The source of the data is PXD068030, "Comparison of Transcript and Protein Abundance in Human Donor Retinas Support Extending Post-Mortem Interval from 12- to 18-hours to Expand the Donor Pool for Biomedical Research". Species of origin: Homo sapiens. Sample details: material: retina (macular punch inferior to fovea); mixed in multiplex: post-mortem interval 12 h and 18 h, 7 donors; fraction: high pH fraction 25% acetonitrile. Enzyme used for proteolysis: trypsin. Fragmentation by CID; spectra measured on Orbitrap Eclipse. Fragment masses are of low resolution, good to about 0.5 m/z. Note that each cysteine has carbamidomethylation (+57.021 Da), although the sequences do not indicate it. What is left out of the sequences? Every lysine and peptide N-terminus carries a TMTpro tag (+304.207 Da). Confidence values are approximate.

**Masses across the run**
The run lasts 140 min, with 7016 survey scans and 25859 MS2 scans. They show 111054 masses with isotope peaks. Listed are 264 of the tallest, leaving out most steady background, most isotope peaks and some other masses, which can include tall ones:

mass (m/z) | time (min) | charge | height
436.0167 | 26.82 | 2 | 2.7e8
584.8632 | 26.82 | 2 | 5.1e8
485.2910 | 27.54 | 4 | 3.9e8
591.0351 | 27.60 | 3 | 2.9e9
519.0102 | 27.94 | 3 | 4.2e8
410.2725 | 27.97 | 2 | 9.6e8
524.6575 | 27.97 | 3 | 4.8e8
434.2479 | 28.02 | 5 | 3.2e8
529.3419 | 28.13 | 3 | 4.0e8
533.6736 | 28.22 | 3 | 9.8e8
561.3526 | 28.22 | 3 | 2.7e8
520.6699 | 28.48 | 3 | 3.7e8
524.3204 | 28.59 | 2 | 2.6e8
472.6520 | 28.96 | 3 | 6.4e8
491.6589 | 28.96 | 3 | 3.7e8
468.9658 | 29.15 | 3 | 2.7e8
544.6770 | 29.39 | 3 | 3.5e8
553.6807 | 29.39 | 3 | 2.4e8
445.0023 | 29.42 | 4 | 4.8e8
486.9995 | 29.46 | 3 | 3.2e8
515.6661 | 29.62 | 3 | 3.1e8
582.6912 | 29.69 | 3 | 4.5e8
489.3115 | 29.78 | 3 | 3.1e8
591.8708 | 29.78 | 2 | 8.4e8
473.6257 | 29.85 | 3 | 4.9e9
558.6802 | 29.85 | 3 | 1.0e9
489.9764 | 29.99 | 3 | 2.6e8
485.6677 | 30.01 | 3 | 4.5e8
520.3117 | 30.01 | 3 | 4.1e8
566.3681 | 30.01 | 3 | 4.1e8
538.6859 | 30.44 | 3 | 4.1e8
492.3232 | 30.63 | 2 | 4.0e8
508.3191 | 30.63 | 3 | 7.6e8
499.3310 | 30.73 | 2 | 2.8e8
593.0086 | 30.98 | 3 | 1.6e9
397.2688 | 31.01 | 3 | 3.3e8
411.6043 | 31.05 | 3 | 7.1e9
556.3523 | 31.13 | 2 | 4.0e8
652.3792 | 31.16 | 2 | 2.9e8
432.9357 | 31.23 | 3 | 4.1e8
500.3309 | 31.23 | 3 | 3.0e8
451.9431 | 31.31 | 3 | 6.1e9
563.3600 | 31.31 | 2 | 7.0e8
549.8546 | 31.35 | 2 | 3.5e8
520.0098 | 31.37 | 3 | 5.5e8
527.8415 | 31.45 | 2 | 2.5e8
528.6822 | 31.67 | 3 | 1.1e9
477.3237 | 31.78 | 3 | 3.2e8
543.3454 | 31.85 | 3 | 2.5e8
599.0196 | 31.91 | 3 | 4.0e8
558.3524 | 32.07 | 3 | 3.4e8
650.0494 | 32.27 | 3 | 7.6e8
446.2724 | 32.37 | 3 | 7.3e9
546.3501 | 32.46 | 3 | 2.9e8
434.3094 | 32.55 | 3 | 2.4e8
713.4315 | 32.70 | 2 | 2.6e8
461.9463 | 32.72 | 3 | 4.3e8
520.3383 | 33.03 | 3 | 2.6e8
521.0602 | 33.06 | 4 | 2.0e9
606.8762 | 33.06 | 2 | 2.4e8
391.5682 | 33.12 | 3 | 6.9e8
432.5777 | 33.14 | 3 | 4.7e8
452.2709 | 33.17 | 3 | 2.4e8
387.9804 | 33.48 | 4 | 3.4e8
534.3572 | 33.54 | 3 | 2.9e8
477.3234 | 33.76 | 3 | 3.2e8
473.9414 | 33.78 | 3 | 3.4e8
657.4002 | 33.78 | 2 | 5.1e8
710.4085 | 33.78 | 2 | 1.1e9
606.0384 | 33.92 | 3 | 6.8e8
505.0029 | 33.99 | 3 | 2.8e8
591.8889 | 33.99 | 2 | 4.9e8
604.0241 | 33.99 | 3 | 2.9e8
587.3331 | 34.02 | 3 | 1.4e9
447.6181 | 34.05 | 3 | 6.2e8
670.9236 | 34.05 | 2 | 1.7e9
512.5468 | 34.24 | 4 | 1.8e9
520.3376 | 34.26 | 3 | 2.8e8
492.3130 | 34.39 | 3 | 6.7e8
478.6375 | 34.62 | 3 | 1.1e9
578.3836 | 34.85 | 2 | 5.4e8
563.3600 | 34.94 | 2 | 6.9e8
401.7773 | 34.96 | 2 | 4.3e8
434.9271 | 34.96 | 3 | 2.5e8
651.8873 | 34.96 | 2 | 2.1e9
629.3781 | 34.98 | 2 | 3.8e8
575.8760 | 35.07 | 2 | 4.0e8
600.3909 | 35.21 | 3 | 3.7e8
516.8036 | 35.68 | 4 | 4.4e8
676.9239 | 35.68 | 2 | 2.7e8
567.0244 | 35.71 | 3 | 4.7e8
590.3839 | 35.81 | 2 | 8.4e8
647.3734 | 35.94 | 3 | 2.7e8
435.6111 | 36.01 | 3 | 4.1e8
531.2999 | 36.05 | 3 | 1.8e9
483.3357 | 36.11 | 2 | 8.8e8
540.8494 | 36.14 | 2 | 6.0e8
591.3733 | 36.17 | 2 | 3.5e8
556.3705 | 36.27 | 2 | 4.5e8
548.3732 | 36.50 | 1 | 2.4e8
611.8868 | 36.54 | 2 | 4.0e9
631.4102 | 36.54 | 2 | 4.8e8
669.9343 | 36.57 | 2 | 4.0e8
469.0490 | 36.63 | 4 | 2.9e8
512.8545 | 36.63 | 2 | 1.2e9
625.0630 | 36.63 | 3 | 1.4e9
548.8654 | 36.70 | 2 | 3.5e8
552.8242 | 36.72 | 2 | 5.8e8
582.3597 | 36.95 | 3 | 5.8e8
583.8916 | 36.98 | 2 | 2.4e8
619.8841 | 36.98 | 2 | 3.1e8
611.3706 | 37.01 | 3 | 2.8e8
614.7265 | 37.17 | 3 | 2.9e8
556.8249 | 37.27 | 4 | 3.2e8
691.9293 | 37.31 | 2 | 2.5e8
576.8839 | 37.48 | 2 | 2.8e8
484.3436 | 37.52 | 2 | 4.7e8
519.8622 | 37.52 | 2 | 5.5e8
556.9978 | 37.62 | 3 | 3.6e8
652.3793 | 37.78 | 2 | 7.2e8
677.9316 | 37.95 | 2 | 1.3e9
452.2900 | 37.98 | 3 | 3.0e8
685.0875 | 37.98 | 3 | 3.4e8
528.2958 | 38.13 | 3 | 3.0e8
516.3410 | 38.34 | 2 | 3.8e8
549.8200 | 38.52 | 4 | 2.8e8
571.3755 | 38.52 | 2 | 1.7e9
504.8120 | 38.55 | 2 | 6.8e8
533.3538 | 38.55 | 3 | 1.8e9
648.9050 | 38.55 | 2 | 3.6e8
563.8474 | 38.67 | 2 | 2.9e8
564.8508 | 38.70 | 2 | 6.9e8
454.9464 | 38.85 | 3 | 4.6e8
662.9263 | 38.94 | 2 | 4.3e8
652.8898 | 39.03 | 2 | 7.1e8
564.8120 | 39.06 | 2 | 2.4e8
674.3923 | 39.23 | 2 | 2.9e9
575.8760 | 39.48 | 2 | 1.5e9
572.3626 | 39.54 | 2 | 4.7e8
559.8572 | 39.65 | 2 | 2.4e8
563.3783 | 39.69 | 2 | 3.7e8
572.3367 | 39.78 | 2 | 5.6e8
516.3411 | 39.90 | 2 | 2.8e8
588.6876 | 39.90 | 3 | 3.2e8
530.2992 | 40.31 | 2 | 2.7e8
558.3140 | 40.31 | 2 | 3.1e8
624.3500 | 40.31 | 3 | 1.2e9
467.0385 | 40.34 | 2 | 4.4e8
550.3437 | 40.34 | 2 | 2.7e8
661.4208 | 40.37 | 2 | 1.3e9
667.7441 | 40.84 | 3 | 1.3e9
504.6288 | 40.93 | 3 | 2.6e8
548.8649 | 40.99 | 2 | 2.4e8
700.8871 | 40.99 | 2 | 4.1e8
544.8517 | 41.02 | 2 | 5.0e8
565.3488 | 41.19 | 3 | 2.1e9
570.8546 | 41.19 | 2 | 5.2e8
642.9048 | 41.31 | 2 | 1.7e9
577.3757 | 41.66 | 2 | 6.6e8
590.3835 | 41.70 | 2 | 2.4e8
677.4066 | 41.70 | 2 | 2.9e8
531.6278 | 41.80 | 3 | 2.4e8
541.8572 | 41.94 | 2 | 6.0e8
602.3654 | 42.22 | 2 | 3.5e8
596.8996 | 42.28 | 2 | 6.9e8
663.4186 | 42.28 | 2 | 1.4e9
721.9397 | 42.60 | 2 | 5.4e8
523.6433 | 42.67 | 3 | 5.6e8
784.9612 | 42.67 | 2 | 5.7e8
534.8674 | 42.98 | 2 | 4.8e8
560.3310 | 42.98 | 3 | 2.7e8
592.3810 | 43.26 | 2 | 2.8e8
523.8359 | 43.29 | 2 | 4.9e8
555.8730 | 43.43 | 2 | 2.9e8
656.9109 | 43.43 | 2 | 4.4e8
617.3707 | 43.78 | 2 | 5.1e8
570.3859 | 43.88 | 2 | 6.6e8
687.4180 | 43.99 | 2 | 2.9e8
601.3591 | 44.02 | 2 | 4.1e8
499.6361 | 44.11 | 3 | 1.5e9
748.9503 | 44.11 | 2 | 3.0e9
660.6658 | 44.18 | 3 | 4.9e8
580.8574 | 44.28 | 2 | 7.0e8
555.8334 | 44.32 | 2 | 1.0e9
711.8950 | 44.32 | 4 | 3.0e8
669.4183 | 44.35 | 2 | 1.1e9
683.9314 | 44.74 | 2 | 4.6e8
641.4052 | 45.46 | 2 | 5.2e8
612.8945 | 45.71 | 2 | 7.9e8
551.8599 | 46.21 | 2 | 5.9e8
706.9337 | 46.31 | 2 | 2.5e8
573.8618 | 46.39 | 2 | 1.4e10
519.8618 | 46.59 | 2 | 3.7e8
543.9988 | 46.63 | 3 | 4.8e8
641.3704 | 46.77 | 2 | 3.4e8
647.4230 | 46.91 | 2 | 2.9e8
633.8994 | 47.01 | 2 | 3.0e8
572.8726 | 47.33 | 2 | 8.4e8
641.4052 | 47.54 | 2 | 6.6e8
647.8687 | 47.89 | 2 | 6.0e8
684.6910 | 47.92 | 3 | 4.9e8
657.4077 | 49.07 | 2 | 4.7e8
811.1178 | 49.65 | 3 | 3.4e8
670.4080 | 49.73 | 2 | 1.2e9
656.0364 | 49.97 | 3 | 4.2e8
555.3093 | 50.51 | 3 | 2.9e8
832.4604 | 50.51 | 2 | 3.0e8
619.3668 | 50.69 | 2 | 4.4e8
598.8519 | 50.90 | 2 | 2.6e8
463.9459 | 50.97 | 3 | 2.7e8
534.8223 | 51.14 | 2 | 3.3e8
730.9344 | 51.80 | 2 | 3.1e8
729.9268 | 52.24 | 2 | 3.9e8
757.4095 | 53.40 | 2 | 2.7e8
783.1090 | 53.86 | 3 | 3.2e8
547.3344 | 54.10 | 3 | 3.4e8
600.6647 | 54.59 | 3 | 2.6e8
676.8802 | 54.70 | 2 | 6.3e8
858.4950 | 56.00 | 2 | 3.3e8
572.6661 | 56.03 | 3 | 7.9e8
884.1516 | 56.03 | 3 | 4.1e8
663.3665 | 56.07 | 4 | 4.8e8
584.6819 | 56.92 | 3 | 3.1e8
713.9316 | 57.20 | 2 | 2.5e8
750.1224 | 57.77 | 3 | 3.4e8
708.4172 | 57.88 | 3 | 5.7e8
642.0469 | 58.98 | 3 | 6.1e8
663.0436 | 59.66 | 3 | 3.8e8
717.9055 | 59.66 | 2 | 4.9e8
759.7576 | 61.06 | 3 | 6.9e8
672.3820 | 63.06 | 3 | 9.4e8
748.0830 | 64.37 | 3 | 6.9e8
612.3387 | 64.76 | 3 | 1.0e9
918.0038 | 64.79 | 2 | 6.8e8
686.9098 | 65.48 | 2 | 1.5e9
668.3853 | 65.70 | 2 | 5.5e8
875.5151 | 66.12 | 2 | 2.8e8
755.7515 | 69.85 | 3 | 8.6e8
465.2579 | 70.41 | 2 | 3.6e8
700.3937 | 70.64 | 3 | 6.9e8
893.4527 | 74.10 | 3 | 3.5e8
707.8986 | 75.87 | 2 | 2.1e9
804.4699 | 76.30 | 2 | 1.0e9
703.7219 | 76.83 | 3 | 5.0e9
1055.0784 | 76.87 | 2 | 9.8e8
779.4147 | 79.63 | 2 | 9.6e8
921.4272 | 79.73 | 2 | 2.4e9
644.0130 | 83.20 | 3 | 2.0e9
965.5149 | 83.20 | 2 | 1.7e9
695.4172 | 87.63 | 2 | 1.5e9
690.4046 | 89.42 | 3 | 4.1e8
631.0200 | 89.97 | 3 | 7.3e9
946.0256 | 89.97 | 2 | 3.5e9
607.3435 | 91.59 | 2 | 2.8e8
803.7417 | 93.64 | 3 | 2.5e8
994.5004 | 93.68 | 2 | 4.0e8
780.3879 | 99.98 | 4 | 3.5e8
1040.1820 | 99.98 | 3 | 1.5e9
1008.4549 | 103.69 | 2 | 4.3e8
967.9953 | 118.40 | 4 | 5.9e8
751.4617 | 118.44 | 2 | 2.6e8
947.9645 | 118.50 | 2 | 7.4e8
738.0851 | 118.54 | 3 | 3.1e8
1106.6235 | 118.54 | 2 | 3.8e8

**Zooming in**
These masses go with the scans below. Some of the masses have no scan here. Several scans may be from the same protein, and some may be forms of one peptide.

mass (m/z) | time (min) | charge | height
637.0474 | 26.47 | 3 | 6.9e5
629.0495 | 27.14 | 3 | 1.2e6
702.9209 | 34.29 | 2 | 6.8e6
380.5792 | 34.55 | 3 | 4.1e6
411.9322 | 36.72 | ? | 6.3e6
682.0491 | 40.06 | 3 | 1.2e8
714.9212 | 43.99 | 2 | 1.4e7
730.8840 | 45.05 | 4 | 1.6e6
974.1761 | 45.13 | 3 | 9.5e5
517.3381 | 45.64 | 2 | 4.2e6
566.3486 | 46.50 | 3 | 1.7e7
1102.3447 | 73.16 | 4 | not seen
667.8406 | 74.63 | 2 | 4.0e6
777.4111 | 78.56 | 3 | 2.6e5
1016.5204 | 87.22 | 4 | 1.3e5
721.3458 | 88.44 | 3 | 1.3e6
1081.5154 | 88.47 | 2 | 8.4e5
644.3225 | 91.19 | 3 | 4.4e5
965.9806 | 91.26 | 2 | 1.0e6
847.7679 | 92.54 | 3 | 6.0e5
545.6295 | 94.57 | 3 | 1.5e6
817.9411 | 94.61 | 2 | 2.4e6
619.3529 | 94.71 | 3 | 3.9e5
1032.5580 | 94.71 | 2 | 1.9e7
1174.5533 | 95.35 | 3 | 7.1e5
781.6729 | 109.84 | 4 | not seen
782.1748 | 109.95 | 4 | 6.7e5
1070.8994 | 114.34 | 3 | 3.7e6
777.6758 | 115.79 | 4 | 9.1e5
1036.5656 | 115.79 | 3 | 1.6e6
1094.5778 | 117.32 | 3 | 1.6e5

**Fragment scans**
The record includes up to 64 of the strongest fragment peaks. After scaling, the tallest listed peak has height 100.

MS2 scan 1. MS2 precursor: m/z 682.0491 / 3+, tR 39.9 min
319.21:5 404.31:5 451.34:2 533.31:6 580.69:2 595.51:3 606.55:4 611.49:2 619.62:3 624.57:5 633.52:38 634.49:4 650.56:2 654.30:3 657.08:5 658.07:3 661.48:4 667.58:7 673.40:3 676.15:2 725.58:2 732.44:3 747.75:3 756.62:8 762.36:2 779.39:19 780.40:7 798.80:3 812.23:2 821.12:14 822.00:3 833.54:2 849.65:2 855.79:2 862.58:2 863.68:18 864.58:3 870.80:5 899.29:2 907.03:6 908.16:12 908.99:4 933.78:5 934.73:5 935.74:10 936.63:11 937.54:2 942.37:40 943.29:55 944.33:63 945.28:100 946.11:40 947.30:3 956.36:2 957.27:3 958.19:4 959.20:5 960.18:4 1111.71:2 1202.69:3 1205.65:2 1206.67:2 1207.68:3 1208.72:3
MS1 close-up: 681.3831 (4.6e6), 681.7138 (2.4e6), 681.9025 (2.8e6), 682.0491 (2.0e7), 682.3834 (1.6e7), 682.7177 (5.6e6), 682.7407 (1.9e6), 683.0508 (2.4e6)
Annotated peaks: 319.21: y3 +SGR; 779.39: y7; 606.55: y8 2+ +K; 657.08: y9 2+ +T; 756.62: y11 2+ +QA; 821.12: y12 2+ +E; 404.31: b1 +V; 533.31: b2 +E; 661.48: b3 +Q; 732.44: b4 +A; 833.54: b5 +T; 725.58: b8 2+ +KPS; 863.68: b10 2+ +FE; 907.03: b11 2+ +S; 935.74: b12 2+ +G; 633.52: b6 2+ or a3; 780.40: y7 isotope
Best hit: VEQATKPSFESGR (confidence 0.99)

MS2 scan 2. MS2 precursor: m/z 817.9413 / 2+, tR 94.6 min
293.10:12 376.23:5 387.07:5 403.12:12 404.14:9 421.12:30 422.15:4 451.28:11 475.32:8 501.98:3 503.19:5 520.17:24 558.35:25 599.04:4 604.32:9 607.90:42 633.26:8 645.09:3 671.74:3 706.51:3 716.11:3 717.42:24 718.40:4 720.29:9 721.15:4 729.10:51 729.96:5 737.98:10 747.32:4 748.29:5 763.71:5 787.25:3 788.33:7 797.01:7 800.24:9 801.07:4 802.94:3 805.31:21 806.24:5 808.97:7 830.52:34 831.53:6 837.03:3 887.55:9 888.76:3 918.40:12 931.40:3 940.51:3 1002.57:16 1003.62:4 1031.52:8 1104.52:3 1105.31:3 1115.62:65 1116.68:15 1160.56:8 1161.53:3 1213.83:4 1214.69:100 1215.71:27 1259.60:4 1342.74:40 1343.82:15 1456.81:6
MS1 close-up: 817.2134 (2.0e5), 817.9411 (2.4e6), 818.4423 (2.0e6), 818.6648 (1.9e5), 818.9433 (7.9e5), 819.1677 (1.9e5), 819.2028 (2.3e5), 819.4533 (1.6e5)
Annotated peaks: 293.10: y2 +NC; 421.12: y3 +Q; 520.17: y4 +V; 633.26: y5 +I; 748.29: y6 +D; 805.31: y7 +G; 918.40: y8 +L; 1031.52: y9 +L; 1160.56: y10 +E; 1259.60: y11 +V; 376.23: b1 +A; 475.32: b2 +V; 604.32: b3 +E; 717.42: b4 +L; 830.52: b5 +L; 887.55: b6 +G; 1002.57: b7 +D; 1115.62: b8 +I; 1214.69: b9 +V; 1342.74: b10 +Q; 1456.81: b11 +N; 403.12: y3-H2O; 503.19: y4-NH3; 787.25: y7-H2O; 788.33: y7-NH3; 808.97: parent-H2O 2+; 422.15: y3 isotope; 718.40: b4 isotope; 806.24: y7 isotope; 831.53: b5 isotope; 1003.62: b7 isotope; 1116.68: b8 isotope; 1161.53: y10 isotope; 1215.71: b9 isotope; 1343.82: b10 isotope
Best hit: AVELLGDIVQNC (confidence 0.99)

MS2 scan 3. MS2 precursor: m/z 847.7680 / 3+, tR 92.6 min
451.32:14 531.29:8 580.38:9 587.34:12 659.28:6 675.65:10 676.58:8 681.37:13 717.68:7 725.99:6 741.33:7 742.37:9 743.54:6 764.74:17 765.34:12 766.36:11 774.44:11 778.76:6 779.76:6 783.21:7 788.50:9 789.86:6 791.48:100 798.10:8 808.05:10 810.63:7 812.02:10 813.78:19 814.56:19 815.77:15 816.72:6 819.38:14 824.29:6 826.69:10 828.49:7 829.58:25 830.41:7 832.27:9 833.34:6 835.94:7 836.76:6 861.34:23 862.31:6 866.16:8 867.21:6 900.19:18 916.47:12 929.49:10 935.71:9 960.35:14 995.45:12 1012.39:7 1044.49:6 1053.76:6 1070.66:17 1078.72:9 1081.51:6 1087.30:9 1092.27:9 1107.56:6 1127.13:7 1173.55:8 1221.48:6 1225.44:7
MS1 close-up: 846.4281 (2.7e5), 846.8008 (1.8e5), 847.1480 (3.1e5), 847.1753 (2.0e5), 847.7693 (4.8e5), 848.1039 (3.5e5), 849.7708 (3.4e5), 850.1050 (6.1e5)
Annotated peaks: 531.29: y4; 659.28: y5 +Q; 774.44: y6 +D; 861.34: y7 +S; 960.35: y8 +V; 1107.56: y9 +F; 1221.48: y10 +N; 813.78: y13 2+ +QEF; 788.50: b4; 916.47: b5 +Q; 1044.49: b6 +Q; 1173.55: b7 +E; 791.48: b10 2+ +FNF; 1070.66: b15 2+; 1127.13: b16 2+ +L; 862.31: y7 isotope
Best hit: LEQLQQEFNFVSDQELNR (confidence 0.99)

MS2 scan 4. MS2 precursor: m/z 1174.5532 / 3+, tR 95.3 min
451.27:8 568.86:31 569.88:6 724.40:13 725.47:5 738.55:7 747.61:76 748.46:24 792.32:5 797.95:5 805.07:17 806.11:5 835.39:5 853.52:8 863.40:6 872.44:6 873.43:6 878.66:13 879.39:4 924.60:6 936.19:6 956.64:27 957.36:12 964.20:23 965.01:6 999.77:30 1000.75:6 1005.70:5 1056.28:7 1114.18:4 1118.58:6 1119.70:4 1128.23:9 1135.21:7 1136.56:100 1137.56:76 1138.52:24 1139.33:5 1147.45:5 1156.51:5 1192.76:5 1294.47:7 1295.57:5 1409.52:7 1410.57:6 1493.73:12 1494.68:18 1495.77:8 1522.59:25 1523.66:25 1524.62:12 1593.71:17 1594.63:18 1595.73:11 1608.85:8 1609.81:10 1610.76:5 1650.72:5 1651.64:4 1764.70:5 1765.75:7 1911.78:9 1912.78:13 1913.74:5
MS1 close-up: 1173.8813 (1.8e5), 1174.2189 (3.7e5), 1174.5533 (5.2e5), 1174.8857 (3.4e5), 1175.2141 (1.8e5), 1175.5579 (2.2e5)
Annotated peaks: 451.27: y1 +K; 724.40: y3 +CL; 853.52: y4 +E; 924.60: y5 +A; 1136.56: y7 +PD; 568.86: y7 2+; 1493.73: y10 +PM(+15.99)I; 747.61: y10 2+; 1608.85: y11 +D; 805.07: y11 2+; 878.66: y12 2+ +F; 964.20: y14 2+ +GN; 999.77: y15 2+ +A; 1056.28: y16 2+ +I; 872.44: b4; 1147.45: b6 +CD; 1294.47: b7 +F; 1409.52: b8 +D; 1522.59: b9 +I; 1593.71: b10 +A; 1650.72: b11 +G; 1764.70: b12 +N; 1911.78: b13 +F; 956.64: b13 2+; 1192.76: b17 2+; 835.39: y4-H2O; 1118.58: y7-H2O; 1494.68: a9; 725.47: y3 isotope; 1119.70: y7-H2O isotope; 1137.56: y7 isotope; 1295.57: b7 isotope; 1410.57: b8 isotope; 1523.66: b9 isotope; 1594.63: b10 isotope; 1609.81: y11 isotope; 1651.64: b11 isotope; 1912.78: b13 isotope
Best hit: EFYQCDFDIAGNFDPM(+15.99)IPDAECLK via the M+2 peak (confidence 0.80); EFYQCDFDIAGNFDP(+15.99)MIPDAECLK via the M+2 peak (confidence 0.15)
Same sequence; the site is what is uncertain.

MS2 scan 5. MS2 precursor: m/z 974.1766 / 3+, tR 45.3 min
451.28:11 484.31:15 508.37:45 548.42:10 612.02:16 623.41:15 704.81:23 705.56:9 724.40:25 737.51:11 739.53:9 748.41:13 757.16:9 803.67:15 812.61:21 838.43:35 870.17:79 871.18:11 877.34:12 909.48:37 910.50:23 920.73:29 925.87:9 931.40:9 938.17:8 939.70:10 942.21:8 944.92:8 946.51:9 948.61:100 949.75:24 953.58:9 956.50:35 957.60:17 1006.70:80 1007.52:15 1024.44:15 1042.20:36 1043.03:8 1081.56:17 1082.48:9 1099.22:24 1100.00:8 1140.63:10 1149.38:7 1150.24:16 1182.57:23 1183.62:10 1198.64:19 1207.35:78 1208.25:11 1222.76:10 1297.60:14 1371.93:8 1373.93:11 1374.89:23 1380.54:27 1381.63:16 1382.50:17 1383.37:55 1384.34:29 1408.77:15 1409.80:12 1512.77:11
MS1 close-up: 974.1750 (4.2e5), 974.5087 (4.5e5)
Annotated peaks: 451.28: y1 +K; 508.37: y2 +G; 623.41: y3 +N(+0.98); 724.40: y4 +T; 838.43: y5 +N; 909.48: y6 +A; 1024.44: y7 +D; 1081.56: y8 +G; 1182.57: y9 +T; 1297.60: y10 +D; 1512.77: y12 +SQ; 757.16: y12 2+; 737.51: b1 +K; 484.31: b3 2+ +TE; 1222.76: b6 +PSA; 612.02: b6 2+; 1408.77: b7 +W; 812.61: b9 2+ +SQ; 870.17: b10 2+ +D; 920.73: b11 2+ +T; 1006.70: b13 2+ +GD; 1099.22: b15 2+ +AN; 1149.38: b16 2+ +T; 1207.35: b17 2+ +N(+0.98); 803.67: b9-H2O 2+; 1140.63: b16-H2O 2+; 748.41: b8 2+ or y12-NH3 2+; 1042.20: b14 2+ or y17 2+; 910.50: y6 isotope; 1082.48: y8 isotope; 1183.62: y9 isotope; 1409.80: b7 isotope
Best hit: KTEPSAWSQDTGDANTN(+0.98)GK (confidence 0.99)

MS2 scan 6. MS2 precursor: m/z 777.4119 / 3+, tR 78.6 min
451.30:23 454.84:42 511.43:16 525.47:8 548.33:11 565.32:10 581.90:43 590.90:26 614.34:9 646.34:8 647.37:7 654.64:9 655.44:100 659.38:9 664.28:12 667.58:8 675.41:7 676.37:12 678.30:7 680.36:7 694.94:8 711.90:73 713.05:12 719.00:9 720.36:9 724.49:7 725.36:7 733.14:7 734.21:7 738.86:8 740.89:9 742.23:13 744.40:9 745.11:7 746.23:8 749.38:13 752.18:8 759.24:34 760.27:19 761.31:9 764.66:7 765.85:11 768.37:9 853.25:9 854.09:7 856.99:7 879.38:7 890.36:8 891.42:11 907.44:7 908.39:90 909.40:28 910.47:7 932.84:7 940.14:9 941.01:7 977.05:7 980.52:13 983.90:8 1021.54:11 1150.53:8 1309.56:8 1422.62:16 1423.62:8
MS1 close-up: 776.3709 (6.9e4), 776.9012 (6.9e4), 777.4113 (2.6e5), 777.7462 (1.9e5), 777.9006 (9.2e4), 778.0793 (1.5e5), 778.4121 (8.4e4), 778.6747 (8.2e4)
Annotated peaks: 451.30: y1 +K; 565.32: y2 +N; 680.36: y3 +D; 908.39: y5 +PM; 454.84: y5 2+; 1021.54: y6 +L; 511.43: y6 2+; 1150.53: y7 +E; 980.52: b7; 590.90: b9 2+ +SI; 1309.56: b10 +E; 655.44: b10 2+; 1422.62: b11 +L; 711.90: b11 2+; 890.36: y5-H2O; 891.42: y5-NH3; 525.47: b8-H2O 2+; 581.90: b9-H2O 2+; 646.34: b10-H2O 2+; 548.33: b3-H2O or y2-NH3; 909.40: y5 isotope; 1423.62: b11 isotope
Best hit: GGFGEVESIELPMDNK (confidence 0.99)

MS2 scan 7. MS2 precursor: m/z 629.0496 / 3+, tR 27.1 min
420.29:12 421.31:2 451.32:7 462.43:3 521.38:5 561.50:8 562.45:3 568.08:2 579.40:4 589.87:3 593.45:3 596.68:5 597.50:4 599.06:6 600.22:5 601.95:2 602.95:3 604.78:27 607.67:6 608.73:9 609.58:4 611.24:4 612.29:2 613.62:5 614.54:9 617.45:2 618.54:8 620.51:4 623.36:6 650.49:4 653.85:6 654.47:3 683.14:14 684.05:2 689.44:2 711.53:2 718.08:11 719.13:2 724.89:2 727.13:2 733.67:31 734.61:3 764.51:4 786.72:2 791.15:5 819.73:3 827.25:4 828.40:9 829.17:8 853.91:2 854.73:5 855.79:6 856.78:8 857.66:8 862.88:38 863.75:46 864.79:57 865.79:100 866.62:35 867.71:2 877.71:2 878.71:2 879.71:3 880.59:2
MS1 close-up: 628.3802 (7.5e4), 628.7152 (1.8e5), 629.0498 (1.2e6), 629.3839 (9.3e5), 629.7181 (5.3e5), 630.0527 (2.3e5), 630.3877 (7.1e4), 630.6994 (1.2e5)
Annotated peaks: 451.32: y1 +K; 579.40: y2 +Q; 650.49: y3 +A; 764.51: y4 +N; 683.14: y7 2+ +PAK; 733.67: y8 2+ +T; 420.29: b1 +D; 521.38: b2 +T; 689.44: b4 +PA; 718.08: b8 2+; 561.50: b5 2+ or y2-H2O; 618.54: b6 2+ or b3; 421.31: b1 isotope
Best hit: DTPAKNAQK (confidence 0.99)

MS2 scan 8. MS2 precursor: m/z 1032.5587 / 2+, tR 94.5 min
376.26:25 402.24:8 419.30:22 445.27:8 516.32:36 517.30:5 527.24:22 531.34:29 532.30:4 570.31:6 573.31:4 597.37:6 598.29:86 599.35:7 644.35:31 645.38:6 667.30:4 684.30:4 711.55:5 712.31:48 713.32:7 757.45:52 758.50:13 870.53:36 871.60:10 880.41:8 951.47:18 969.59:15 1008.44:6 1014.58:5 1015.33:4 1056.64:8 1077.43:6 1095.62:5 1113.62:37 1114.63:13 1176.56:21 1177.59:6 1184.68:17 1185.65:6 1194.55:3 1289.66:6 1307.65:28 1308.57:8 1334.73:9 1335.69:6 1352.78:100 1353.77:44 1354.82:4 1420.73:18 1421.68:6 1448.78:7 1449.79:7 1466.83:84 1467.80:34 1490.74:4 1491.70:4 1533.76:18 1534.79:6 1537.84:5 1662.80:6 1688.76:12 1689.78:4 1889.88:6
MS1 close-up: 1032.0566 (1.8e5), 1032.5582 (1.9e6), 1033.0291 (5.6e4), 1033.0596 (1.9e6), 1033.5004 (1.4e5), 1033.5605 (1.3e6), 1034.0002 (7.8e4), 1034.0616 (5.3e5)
Annotated peaks: nothing assigned
Best hit: unknown

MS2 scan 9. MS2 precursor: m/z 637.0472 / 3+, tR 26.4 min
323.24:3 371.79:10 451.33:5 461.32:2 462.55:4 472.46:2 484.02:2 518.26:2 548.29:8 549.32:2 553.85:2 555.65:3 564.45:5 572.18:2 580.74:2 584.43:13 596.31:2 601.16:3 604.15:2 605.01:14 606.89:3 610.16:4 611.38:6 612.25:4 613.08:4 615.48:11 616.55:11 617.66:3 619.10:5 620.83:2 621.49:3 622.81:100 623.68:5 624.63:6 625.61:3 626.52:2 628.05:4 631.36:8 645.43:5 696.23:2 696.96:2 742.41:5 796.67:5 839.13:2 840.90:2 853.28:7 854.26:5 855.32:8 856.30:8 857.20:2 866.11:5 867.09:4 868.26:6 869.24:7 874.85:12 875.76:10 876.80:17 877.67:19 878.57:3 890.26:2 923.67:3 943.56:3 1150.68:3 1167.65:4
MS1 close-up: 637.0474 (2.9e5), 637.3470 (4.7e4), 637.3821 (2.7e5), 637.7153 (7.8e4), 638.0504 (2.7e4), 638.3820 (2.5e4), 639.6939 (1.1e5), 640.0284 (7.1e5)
Annotated peaks: 451.33: y1 +K; 548.29: y2 +P; 645.43: y3 +P; 742.41: y4 +P; 371.79: y4 2+; 943.56: y7 +SGG; 461.32: b1 +R; 518.26: b2 +G; 615.48: b3 +P; 1167.65: b9; 584.43: b9 2+; 549.32: y2 isotope
Best hit: RGPPPR(+0.98)SGGPPPK (confidence 0.70); R(+0.98)GPPPRSGGPPPK (confidence 0.15); something else (confidence 0.15)
Same sequence; the site is what is uncertain.

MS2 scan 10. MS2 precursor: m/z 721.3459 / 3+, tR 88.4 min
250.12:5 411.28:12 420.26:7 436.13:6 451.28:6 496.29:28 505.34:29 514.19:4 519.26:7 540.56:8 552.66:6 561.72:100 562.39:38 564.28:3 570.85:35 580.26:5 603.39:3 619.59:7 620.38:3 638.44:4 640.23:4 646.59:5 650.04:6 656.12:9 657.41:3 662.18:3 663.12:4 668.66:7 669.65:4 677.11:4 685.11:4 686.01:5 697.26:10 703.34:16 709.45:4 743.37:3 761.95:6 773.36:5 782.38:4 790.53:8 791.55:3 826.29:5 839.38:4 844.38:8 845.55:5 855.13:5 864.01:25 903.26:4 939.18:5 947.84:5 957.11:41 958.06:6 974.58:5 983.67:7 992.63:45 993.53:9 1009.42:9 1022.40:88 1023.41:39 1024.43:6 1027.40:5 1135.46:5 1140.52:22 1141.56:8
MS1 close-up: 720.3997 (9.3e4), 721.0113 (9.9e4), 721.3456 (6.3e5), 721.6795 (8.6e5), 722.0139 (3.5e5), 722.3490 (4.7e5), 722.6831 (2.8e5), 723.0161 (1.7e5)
Annotated peaks: 250.12: y2 +AC; 436.13: y3 +W; 640.23: y5 +GF; 697.26: y6 +G; 826.29: y7 +E; 1022.40: y9 +PV; 1135.46: y10 +L; 580.26: b3 +SGM; 782.38: b5 +TT; 839.38: b6 +G; 1027.40: b8 +ST; 1140.52: b9 +L; 570.85: b9 2+; 761.95: b13 2+; 790.53: b14 2+ +G; 864.01: b15 2+ +F; 957.11: b16 2+ +W; 992.63: b17 2+ +A; 1009.42: b8-H2O; 561.72: b9-H2O 2+; 1023.41: y9 isotope; 1141.56: b9 isotope
Best hit: SGMTTGSTLPVEGGFWAC (confidence 0.99)

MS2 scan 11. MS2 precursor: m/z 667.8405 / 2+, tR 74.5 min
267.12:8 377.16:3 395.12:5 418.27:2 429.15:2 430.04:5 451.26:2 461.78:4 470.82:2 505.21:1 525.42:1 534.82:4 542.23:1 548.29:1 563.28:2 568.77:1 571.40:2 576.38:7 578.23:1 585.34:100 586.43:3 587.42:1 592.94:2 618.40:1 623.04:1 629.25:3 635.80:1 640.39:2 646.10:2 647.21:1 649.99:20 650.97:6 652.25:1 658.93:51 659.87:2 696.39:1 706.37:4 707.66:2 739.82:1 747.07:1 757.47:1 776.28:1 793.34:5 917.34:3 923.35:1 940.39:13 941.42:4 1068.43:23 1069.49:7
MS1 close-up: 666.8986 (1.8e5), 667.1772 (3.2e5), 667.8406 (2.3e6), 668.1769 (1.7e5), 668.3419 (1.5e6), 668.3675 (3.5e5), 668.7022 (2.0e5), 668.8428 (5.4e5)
Annotated peaks: 267.12: y2 +TF; 395.12: y3 +Q; 629.25: y5 +SF; 917.34: y7 +CQ; 418.27: b1 +L; 706.37: b3 +CQ; 793.34: b4 +S; 940.39: b5 +F; 1068.43: b6 +Q; 377.16: y3-H2O; 658.93: parent-H2O 2+; 941.42: b5 isotope; 1069.49: b6 isotope
Best hit: LCQSFQTF (confidence 0.99)

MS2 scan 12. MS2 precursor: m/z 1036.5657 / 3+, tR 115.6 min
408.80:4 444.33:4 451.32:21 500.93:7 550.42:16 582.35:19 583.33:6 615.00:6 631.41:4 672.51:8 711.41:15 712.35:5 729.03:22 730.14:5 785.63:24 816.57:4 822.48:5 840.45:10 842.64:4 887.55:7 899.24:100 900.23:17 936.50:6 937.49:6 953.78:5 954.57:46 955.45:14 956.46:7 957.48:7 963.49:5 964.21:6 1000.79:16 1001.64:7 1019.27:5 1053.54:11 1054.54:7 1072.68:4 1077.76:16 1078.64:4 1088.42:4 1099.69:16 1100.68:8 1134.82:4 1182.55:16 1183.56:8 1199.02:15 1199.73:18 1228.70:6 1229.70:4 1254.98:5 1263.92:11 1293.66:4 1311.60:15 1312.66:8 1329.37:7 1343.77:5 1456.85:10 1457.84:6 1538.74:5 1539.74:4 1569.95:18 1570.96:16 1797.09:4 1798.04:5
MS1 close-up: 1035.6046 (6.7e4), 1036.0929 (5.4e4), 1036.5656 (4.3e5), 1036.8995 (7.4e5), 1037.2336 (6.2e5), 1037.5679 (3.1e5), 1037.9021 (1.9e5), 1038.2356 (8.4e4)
Annotated peaks: 451.32: y1 +K; 582.35: y2 +M; 711.41: y3 +E; 840.45: y4 +E; 954.57: y5 +N; 1053.54: y6 +V; 1182.55: y7 +E; 1311.60: y8 +E; 1538.74: y10 +NL; 631.41: b3 +VNI; 816.57: b5 +NA; 887.55: b6 +A; 1000.79: b7 +L; 1099.69: b8 +V; 550.42: b8 2+; 1228.70: b9 +E; 1343.77: b10 +D; 672.51: b10 2+; 1456.85: b11 +I; 729.03: b11 2+; 1569.95: b12 +I; 785.63: b12 2+; 842.64: b13 2+ +N; 1797.09: b14 +L; 899.24: b14 2+; 963.49: b15 2+ +E; 1077.76: b17 2+ +EV; 1134.82: b18 2+ +N; 1199.02: b19 2+ +E; 1263.92: b20 2+ +E; 1329.37: b21 2+ +M; 822.48: y4-H2O; 936.50: y5-H2O; 1293.66: y8-H2O; 1019.27: b16-H2O 2+; 583.33: y2 isotope; 712.35: y3 isotope; 955.45: y5 isotope; 1001.64: b7 isotope; 1100.68: b8 isotope; 1183.56: y7 isotope; 1229.70: b9 isotope; 1312.66: y8 isotope; 1457.84: b11 isotope; 1539.74: y10 isotope; 1570.96: b12 isotope; 1798.04: b14 isotope
Best hit: VNINAALVEDIINLEEVNEEMK (confidence 0.99)

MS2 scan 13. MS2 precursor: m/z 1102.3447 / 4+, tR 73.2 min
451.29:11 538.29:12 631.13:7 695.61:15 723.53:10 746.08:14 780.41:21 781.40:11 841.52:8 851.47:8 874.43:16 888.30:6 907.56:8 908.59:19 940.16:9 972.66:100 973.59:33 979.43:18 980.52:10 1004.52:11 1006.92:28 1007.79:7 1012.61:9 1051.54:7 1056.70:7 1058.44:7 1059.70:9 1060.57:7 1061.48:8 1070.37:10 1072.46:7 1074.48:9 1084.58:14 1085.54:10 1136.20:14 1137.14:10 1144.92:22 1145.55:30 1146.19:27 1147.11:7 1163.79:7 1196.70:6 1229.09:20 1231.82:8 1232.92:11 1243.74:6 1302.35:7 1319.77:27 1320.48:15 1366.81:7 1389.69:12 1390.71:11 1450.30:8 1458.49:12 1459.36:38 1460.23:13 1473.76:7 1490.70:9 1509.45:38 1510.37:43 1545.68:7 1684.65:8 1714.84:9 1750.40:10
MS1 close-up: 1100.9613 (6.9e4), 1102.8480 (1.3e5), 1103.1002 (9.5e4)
Annotated peaks: 451.29: y1 +K; 538.29: y2 +S; 723.53: y4 +GQ; 780.41: y5 +G; 979.43: y7 +AQ; 1163.79: y9 +AI; 1389.69: y11 +PE; 695.61: y11 2+; 1490.70: y12 +T; 746.08: y12 2+; 1059.70: y18 2+; 631.13: b6 2+; 851.47: b11 2+; 972.66: b13 2+ +LE; 1145.55: b16 2+ +PFT; 1509.45: b23 2+; 1714.84: b27 2+; 1750.40: b28 2+ +A; 1074.48: y8-H2O; 1473.76: y12-NH3; 1243.74: b6-NH3; 907.56: a3; 781.40: y5 isotope; 980.52: y7 isotope; 1390.71: y11 isotope
Best hit: TPKPVEPAASDLEPFTPTDQSVTPEAIAQGGQSK (confidence 0.90)

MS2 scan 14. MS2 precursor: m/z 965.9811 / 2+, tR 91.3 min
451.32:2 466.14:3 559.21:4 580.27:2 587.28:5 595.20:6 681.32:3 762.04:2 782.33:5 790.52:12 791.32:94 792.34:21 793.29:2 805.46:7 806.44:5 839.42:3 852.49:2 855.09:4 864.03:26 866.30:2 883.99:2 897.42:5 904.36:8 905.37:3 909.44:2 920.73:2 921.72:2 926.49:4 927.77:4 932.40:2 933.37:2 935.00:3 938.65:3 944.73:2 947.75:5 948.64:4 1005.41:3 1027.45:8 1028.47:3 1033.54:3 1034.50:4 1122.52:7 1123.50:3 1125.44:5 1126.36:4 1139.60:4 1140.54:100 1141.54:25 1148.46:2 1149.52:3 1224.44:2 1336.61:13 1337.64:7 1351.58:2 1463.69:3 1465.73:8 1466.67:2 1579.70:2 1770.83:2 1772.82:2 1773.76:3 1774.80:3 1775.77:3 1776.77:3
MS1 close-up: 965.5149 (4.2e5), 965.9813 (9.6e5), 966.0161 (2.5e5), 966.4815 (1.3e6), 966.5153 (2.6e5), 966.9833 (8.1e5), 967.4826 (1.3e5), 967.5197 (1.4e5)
Compared with scan 10, the neutral mass is about 231.07 Da lighter. Shared peaks include that scan's b3, b5, b6, b8 and b9. Moved by the same mass: that scan's y6 to 466.14 (y4 here), y7 to 595.20 (y5 here), y9 to 791.32 (y7 here), y10 to 904.36 (y8 here).
Annotated peaks: 466.14: y4; 595.20: y5 +E; 791.32: y7 +PV; 904.36: y8 +L; 1005.41: y9 +T; 1149.52: y11 +GS; 1351.58: y13 +TT; 580.27: b3 +SGM; 681.32: b4 +T; 782.33: b5 +T; 839.42: b6 +G; 926.49: b7 +S; 1027.45: b8 +T; 1140.54: b9 +L; 1336.61: b11 +PV; 1465.73: b12 +E; 1579.70: b14 +GG; 1122.52: b9-H2O; 792.34: y7 isotope; 905.37: y8 isotope; 1028.47: b8 isotope; 1123.50: b9-H2O isotope; 1141.54: b9 isotope; 1337.64: b11 isotope; 1466.67: b12 isotope
Best hit: SGMTTGSTLPVEGGFW (confidence 0.99)

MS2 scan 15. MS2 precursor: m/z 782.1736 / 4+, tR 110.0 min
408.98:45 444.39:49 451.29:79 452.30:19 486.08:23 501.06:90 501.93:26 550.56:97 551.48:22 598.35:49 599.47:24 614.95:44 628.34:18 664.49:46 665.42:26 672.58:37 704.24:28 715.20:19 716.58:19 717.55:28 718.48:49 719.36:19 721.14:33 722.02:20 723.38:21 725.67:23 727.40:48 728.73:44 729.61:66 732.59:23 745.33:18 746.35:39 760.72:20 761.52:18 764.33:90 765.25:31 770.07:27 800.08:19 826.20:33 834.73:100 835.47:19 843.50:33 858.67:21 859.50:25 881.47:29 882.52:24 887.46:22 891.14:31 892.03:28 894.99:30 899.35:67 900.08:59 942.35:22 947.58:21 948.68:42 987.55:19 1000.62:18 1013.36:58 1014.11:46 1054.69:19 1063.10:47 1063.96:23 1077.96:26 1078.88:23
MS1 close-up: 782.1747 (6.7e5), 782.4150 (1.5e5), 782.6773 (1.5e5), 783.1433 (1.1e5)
Annotated peaks: 451.29: y1 +K; 598.35: y2 +M(+15.99); 727.40: y3 +E; 664.49: y8 2+; 834.73: y11 2+ +INL; 891.14: y12 2+ +I; 948.68: y13 2+ +D; 1013.36: y14 2+ +E; 745.33: b4; 887.46: b6 +AA; 1000.62: b7 +L; 728.73: b11 2+; 899.35: b14 2+ +INL; 1077.96: b17 2+ +EEV; 452.30: y1 isotope; 599.47: y2 isotope
Best hit: VNINAALVEDIINLEEVNEEM(+15.99)K via the M+2 peak (confidence 0.50); VNINAALVEDIIN(+0.98)LEEVNEEM(+15.99)K via the M+1 peak (confidence 0.35); VNINAALVEDIINLEEVN(+0.98)EEM(+15.99)K via the M+1 peak (confidence 0.10)
Deamidation and a 13C precursor both add about 1 Da.

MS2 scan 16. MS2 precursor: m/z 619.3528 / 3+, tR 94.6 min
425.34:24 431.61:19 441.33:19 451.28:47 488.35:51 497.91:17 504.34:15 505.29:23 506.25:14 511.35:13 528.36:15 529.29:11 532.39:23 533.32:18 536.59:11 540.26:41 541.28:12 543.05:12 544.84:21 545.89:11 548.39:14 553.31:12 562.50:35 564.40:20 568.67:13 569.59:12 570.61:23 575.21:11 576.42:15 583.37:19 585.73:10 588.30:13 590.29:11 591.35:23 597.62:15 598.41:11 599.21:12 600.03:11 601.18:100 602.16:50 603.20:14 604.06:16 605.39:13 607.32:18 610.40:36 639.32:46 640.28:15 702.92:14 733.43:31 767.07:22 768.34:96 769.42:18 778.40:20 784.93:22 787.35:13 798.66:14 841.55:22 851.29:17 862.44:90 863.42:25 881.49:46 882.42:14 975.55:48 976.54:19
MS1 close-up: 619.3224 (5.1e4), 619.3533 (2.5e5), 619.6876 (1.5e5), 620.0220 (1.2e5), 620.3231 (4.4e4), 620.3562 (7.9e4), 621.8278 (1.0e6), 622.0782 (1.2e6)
Annotated peaks: 425.34: y3 +HIR; 540.26: y4 +D; 639.32: y5 +V; 768.34: y6 +E; 881.49: y7 +L; 441.33: y7 2+; 497.91: y8 2+ +L; 562.50: y9 2+ +E; 451.28: y11 3+ +LD; 505.29: b2 +SL; 733.43: b4 +LD; 862.44: b5 +E; 975.55: b6 +L; 488.35: b6 2+; 544.84: b7 2+ +L; 784.93: b11 2+; 841.55: b12 2+ +I; 541.28: y4 isotope; 640.28: y5 isotope; 769.42: y6 isotope; 863.42: b5 isotope; 882.42: y7 isotope; 976.54: b6 isotope
Best hit: SLLDELLEVDHIR (confidence 0.99)

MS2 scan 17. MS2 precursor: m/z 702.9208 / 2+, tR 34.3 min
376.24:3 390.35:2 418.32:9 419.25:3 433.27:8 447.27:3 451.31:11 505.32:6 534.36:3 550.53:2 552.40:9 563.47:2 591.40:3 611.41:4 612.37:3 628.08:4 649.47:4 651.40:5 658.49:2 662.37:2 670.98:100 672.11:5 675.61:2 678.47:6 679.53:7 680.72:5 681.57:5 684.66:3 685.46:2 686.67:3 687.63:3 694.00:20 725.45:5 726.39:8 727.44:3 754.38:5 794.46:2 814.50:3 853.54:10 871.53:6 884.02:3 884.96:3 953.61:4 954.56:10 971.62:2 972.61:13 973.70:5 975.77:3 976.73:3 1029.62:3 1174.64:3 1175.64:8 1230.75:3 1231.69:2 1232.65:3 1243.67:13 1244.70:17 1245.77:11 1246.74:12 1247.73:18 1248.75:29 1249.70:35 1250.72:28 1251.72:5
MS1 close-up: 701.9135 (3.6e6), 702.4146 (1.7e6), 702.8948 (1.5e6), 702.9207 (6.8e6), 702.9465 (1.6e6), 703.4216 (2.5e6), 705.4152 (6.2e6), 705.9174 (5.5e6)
Annotated peaks: 451.31: y1 +K; 552.40: y2 +T; 651.40: y3 +V; 814.50: y4 +Y; 871.53: y5 +G; 972.61: y6 +T; 433.27: b1 +Q; 591.40: b3 +TG; 754.38: b4 +Y; 853.54: b5 +V; 954.56: b6 +T; 563.47: a3; 726.39: a4; 694.00: parent-H2O 2+; 973.70: y6 isotope
Best hit: QTGYVTK (confidence 0.99)

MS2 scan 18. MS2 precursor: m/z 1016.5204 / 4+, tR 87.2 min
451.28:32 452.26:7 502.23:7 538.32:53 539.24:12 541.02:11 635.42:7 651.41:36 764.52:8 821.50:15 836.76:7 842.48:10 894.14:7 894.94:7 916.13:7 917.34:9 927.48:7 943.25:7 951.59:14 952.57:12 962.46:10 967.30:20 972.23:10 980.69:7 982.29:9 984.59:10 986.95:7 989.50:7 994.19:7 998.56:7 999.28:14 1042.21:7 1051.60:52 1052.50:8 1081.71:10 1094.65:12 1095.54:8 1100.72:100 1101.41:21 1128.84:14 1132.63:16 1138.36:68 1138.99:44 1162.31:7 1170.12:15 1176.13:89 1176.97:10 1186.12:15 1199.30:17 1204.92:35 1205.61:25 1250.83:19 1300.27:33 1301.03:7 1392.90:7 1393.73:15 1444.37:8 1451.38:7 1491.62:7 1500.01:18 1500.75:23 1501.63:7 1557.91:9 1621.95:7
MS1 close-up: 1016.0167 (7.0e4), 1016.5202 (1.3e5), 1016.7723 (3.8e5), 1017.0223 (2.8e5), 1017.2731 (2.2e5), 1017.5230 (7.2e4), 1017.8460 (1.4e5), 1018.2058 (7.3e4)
Annotated peaks: 451.28: y1 +K; 538.32: y2 +S; 651.41: y3 +I; 764.52: y4 +L; 821.50: y5 +G; 1081.71: y17 2+; 1138.99: y18 2+ +D; 980.69: y21 3+ +DKD; 1138.36: y25 3+; 894.14: b11 2+; 951.59: b12 2+ +D; 1051.60: b14 2+ +LS; 1186.12: b17 2+ +PTA; 1250.83: b18 2+ +E; 1300.27: b19 2+ +V; 1500.01: b22 2+ +WDV; 1557.91: b23 2+ +D; 1621.95: b24 2+ +Q; 452.26: y1 isotope; 539.24: y2 isotope
Best hit: SSGDGTEWDKDDLSPTAEVWDVDQGLISK (confidence 0.99)

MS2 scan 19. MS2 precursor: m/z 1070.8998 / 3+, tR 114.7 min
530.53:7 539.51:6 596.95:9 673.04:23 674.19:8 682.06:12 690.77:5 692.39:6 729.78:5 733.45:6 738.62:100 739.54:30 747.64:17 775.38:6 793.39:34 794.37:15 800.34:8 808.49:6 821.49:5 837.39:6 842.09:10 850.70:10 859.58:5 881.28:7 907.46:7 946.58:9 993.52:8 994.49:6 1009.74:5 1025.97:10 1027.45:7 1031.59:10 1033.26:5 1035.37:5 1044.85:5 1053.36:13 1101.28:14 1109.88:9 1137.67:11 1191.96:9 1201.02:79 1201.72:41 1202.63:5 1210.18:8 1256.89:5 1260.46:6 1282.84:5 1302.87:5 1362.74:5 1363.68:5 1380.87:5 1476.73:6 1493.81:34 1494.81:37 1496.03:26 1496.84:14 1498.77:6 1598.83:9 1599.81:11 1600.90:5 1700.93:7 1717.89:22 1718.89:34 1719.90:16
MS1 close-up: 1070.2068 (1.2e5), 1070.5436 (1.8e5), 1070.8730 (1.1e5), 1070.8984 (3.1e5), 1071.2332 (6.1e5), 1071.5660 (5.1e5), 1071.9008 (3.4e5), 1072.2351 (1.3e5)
Annotated peaks: 692.39: y6; 793.39: y7 +T; 993.52: y9 +TV; 1717.89: y16; 733.45: b4; 596.95: b9 2+; 1380.87: b11 +ST; 1493.81: b12 +I; 747.64: b12 2+; 881.28: b15 2+ +PGI; 1053.36: b18 2+ +ENT; 1109.88: b19 2+ +I; 1260.46: b22 2+ +TVT; 775.38: y7-H2O; 1700.93: y16-NH3; 859.58: b6-H2O; 946.58: b7-H2O; 1362.74: b11-H2O; 1201.02: b21-H2O 2+; 794.37: y7 isotope; 994.49: y9 isotope; 1363.68: b11-H2O isotope; 1494.81: b12 isotope
Best hit: VLTDSGSLDSTIPGIENTITVTTEQLTT (confidence 0.60); something else (confidence 0.40)

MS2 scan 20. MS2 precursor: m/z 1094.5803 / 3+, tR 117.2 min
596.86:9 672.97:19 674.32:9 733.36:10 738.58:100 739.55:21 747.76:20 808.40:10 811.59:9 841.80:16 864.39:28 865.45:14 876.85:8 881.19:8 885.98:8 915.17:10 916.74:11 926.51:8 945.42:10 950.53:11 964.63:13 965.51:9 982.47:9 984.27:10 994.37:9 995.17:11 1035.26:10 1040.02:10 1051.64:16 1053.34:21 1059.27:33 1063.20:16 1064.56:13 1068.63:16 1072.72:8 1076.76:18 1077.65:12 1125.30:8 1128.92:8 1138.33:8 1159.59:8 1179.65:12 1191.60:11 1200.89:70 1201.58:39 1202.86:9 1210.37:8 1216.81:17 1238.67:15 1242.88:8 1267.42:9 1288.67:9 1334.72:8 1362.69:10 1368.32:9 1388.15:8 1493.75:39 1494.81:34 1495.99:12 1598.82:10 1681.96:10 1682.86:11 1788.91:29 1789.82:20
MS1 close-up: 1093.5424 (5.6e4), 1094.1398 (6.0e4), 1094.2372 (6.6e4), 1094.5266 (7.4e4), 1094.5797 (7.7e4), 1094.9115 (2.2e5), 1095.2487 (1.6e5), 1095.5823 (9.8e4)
Annotated peaks: 864.39: y8; 1064.56: y10 +TV; 1788.91: y17; 733.36: b4; 964.63: b7 +SGS; 1493.75: b12; 881.19: b15 2+ +PGI; 1053.34: b18 2+ +ENT; 1159.59: y11-H2O; 885.98: y17-H2O 2+; 1362.69: b11-H2O; 1200.89: b21-H2O 2+; 945.42: b16 2+ or y9-H2O; 865.45: y8 isotope; 965.51: b7 isotope; 1494.81: b12 isotope; 1789.82: y17 isotope
Best hit: VLTDSGSLDSTIPGIENTITVTTEQLTTA (confidence 0.60); something else (confidence 0.40)

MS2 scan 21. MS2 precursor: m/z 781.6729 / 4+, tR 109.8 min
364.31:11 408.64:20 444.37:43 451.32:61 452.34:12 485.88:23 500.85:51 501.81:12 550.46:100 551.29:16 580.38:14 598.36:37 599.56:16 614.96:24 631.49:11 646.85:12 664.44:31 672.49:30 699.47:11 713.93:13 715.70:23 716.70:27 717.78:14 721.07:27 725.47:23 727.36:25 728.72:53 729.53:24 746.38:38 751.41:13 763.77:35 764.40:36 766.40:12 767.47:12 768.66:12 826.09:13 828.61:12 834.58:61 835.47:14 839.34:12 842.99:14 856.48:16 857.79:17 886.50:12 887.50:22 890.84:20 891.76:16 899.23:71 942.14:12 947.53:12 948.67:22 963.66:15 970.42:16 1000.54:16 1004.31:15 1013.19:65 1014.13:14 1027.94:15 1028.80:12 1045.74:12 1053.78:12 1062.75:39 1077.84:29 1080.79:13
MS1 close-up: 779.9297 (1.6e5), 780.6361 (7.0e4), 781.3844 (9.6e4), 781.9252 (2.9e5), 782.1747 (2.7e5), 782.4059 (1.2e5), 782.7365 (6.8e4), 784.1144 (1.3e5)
Compared with scan 12, the neutral mass is about 15.99 Da heavier. The peaks in common include that scan's b3, b6, b7, b11 2+, b14 2+, b15 2+, b17 2+ and y1. Shifted by that mass: scan 12's y2 to 598.36, y3 to 727.36, y4 to 856.48, y5 to 970.42.
Annotated peaks: 451.32: y1 +K; 598.36: y2 +M(+15.99); 727.36: y3 +E; 856.48: y4 +E; 970.42: y5 +N; 664.44: y8 2+ +EEV; 834.58: y11 2+ +INL; 948.67: y13 2+ +DI; 1013.19: y14 2+ +E; 1062.75: y15 2+ +V; 631.49: b3 +VNI; 887.50: b6 +NAA; 1000.54: b7 +L; 728.72: b11 2+; 899.23: b14 2+ +INL; 963.66: b15 2+ +E; 1077.84: b17 2+ +EV; 580.38: y2-H2O; 452.34: y1 isotope
Best hit: VNINAALVEDIINLEEVNEEM(+15.99)K (confidence 0.99)

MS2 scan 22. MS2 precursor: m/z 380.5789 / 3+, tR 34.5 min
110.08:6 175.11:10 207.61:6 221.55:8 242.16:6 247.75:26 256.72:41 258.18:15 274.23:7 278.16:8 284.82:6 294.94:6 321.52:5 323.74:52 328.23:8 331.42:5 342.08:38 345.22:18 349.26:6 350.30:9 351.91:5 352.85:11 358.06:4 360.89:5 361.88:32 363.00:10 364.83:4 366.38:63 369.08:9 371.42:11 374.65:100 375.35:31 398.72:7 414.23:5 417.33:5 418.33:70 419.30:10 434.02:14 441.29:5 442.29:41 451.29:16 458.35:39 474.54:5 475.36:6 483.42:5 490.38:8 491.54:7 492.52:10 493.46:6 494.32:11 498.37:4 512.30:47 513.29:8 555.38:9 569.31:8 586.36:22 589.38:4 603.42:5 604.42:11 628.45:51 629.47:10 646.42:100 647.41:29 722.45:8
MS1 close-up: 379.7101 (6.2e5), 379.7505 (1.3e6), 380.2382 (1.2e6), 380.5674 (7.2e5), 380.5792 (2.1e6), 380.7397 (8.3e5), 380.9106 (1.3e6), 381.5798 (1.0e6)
Annotated peaks: 175.11: y1 +R; 274.23: y2 +V; 375.35: y3 +T; 512.30: y4 +H; 256.72: y4 2+; 722.45: y6 +PL; 361.88: y6 2+; 418.33: b1 +I; 628.45: b3 +PL; 434.02: b5 2+ +HT; 483.42: b6 2+ +V; 247.75: y4-H2O 2+; 352.85: y6-H2O 2+; 374.65: parent-H2O 3+; 110.08: Imm-H; 419.30: b1 isotope; 513.29: y4 isotope; 629.47: b3 isotope
Best hit: IPLHTVR (confidence 0.95)

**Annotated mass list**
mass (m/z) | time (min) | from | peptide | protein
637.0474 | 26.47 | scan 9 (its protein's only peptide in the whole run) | RGPPPR(+0.98)SGGPPPK (site uncertain) | RBMX (rests on one peptide)
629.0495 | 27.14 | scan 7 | DTPAKNAQK | NPM1
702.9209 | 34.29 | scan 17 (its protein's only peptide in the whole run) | QTGYVTK | PDE6C (rests on one peptide)
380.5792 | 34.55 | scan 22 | IPLHTVR | MRE11 (or a close relative)
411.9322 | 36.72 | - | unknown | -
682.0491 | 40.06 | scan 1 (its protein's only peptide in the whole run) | VEQATKPSFESGR | RBMX (rests on one peptide)
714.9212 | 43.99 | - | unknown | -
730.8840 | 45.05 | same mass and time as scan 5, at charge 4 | KTEPSAWSQDTGDANTN(+0.98)GK | MTDH
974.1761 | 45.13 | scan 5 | KTEPSAWSQDTGDANTN(+0.98)GK | MTDH
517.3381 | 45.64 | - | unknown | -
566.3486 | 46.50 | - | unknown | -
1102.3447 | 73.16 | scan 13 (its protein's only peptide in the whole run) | TPKPVEPAASDLEPFTPTDQSVTPEAIAQGGQSK | MDC1 (rests on one peptide)
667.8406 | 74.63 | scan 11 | LCQSFQTF | UQCRC1
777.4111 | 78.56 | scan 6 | GGFGEVESIELPMDNK | HNRNPD (or a close relative)
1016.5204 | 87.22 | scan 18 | SSGDGTEWDKDDLSPTAEVWDVDQGLISK | STRN3
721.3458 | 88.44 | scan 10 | SGMTTGSTLPVEGGFWAC | DCXR
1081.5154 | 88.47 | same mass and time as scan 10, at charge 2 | SGMTTGSTLPVEGGFWAC | DCXR
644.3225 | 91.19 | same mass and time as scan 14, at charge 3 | SGMTTGSTLPVEGGFW | DCXR
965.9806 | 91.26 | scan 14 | SGMTTGSTLPVEGGFW | DCXR
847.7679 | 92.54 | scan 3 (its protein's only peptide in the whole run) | LEQLQQEFNFVSDQELNR | CC2D2A (rests on one peptide)
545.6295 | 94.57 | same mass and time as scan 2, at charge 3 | AVELLGDIVQNC | UQCRC1
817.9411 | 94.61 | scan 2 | AVELLGDIVQNC | UQCRC1
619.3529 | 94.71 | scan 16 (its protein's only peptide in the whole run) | SLLDELLEVDHIR | SOAT1 (rests on one peptide)
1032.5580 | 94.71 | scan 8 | unknown | -
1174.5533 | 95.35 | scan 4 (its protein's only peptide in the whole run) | EFYQCDFDIAGNFDPM(+15.99)IPDAECLK via the M+2 peak (site uncertain) | HARS1 (rests on one peptide)
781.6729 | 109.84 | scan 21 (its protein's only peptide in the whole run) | VNINAALVEDIINLEEVNEEM(+15.99)K | MRRF (rests on one peptide)
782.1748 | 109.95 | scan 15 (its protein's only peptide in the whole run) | VNINAALVEDIINLEEVNEEM(+15.99)K via the M+2 peak (uncertain) | MRRF (rests on one peptide)
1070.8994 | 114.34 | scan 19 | VLTDSGSLDSTIPGIENTITVTTEQLTT (uncertain) | MTDH, if the peptide is right
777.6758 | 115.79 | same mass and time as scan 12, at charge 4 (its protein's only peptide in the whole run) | VNINAALVEDIINLEEVNEEMK | MRRF (rests on one peptide)
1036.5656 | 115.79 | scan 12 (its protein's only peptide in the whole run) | VNINAALVEDIINLEEVNEEMK | MRRF (rests on one peptide)
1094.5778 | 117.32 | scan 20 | VLTDSGSLDSTIPGIENTITVTTEQLTTA (uncertain) | MTDH, if the peptide is right

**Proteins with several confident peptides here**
- Scans 1 and 9: 2 peptides of RNA-binding motif protein, X chromosome (RBMX, P38159). These scans cover residues 81-93 and 151-163 of its 391 residues.
- Scans 2 and 11: 2 peptides of Cytochrome b-c1 complex subunit 1, mitochondrial (UQCRC1, P31930). These scans cover residues 143-154 and 337-344 of its 480 residues.
- Scans 10 and 14: 2 peptides of L-xylulose reductase (DCXR, Q7Z4W1). These scans cover residues 227-244 of its 244 residues.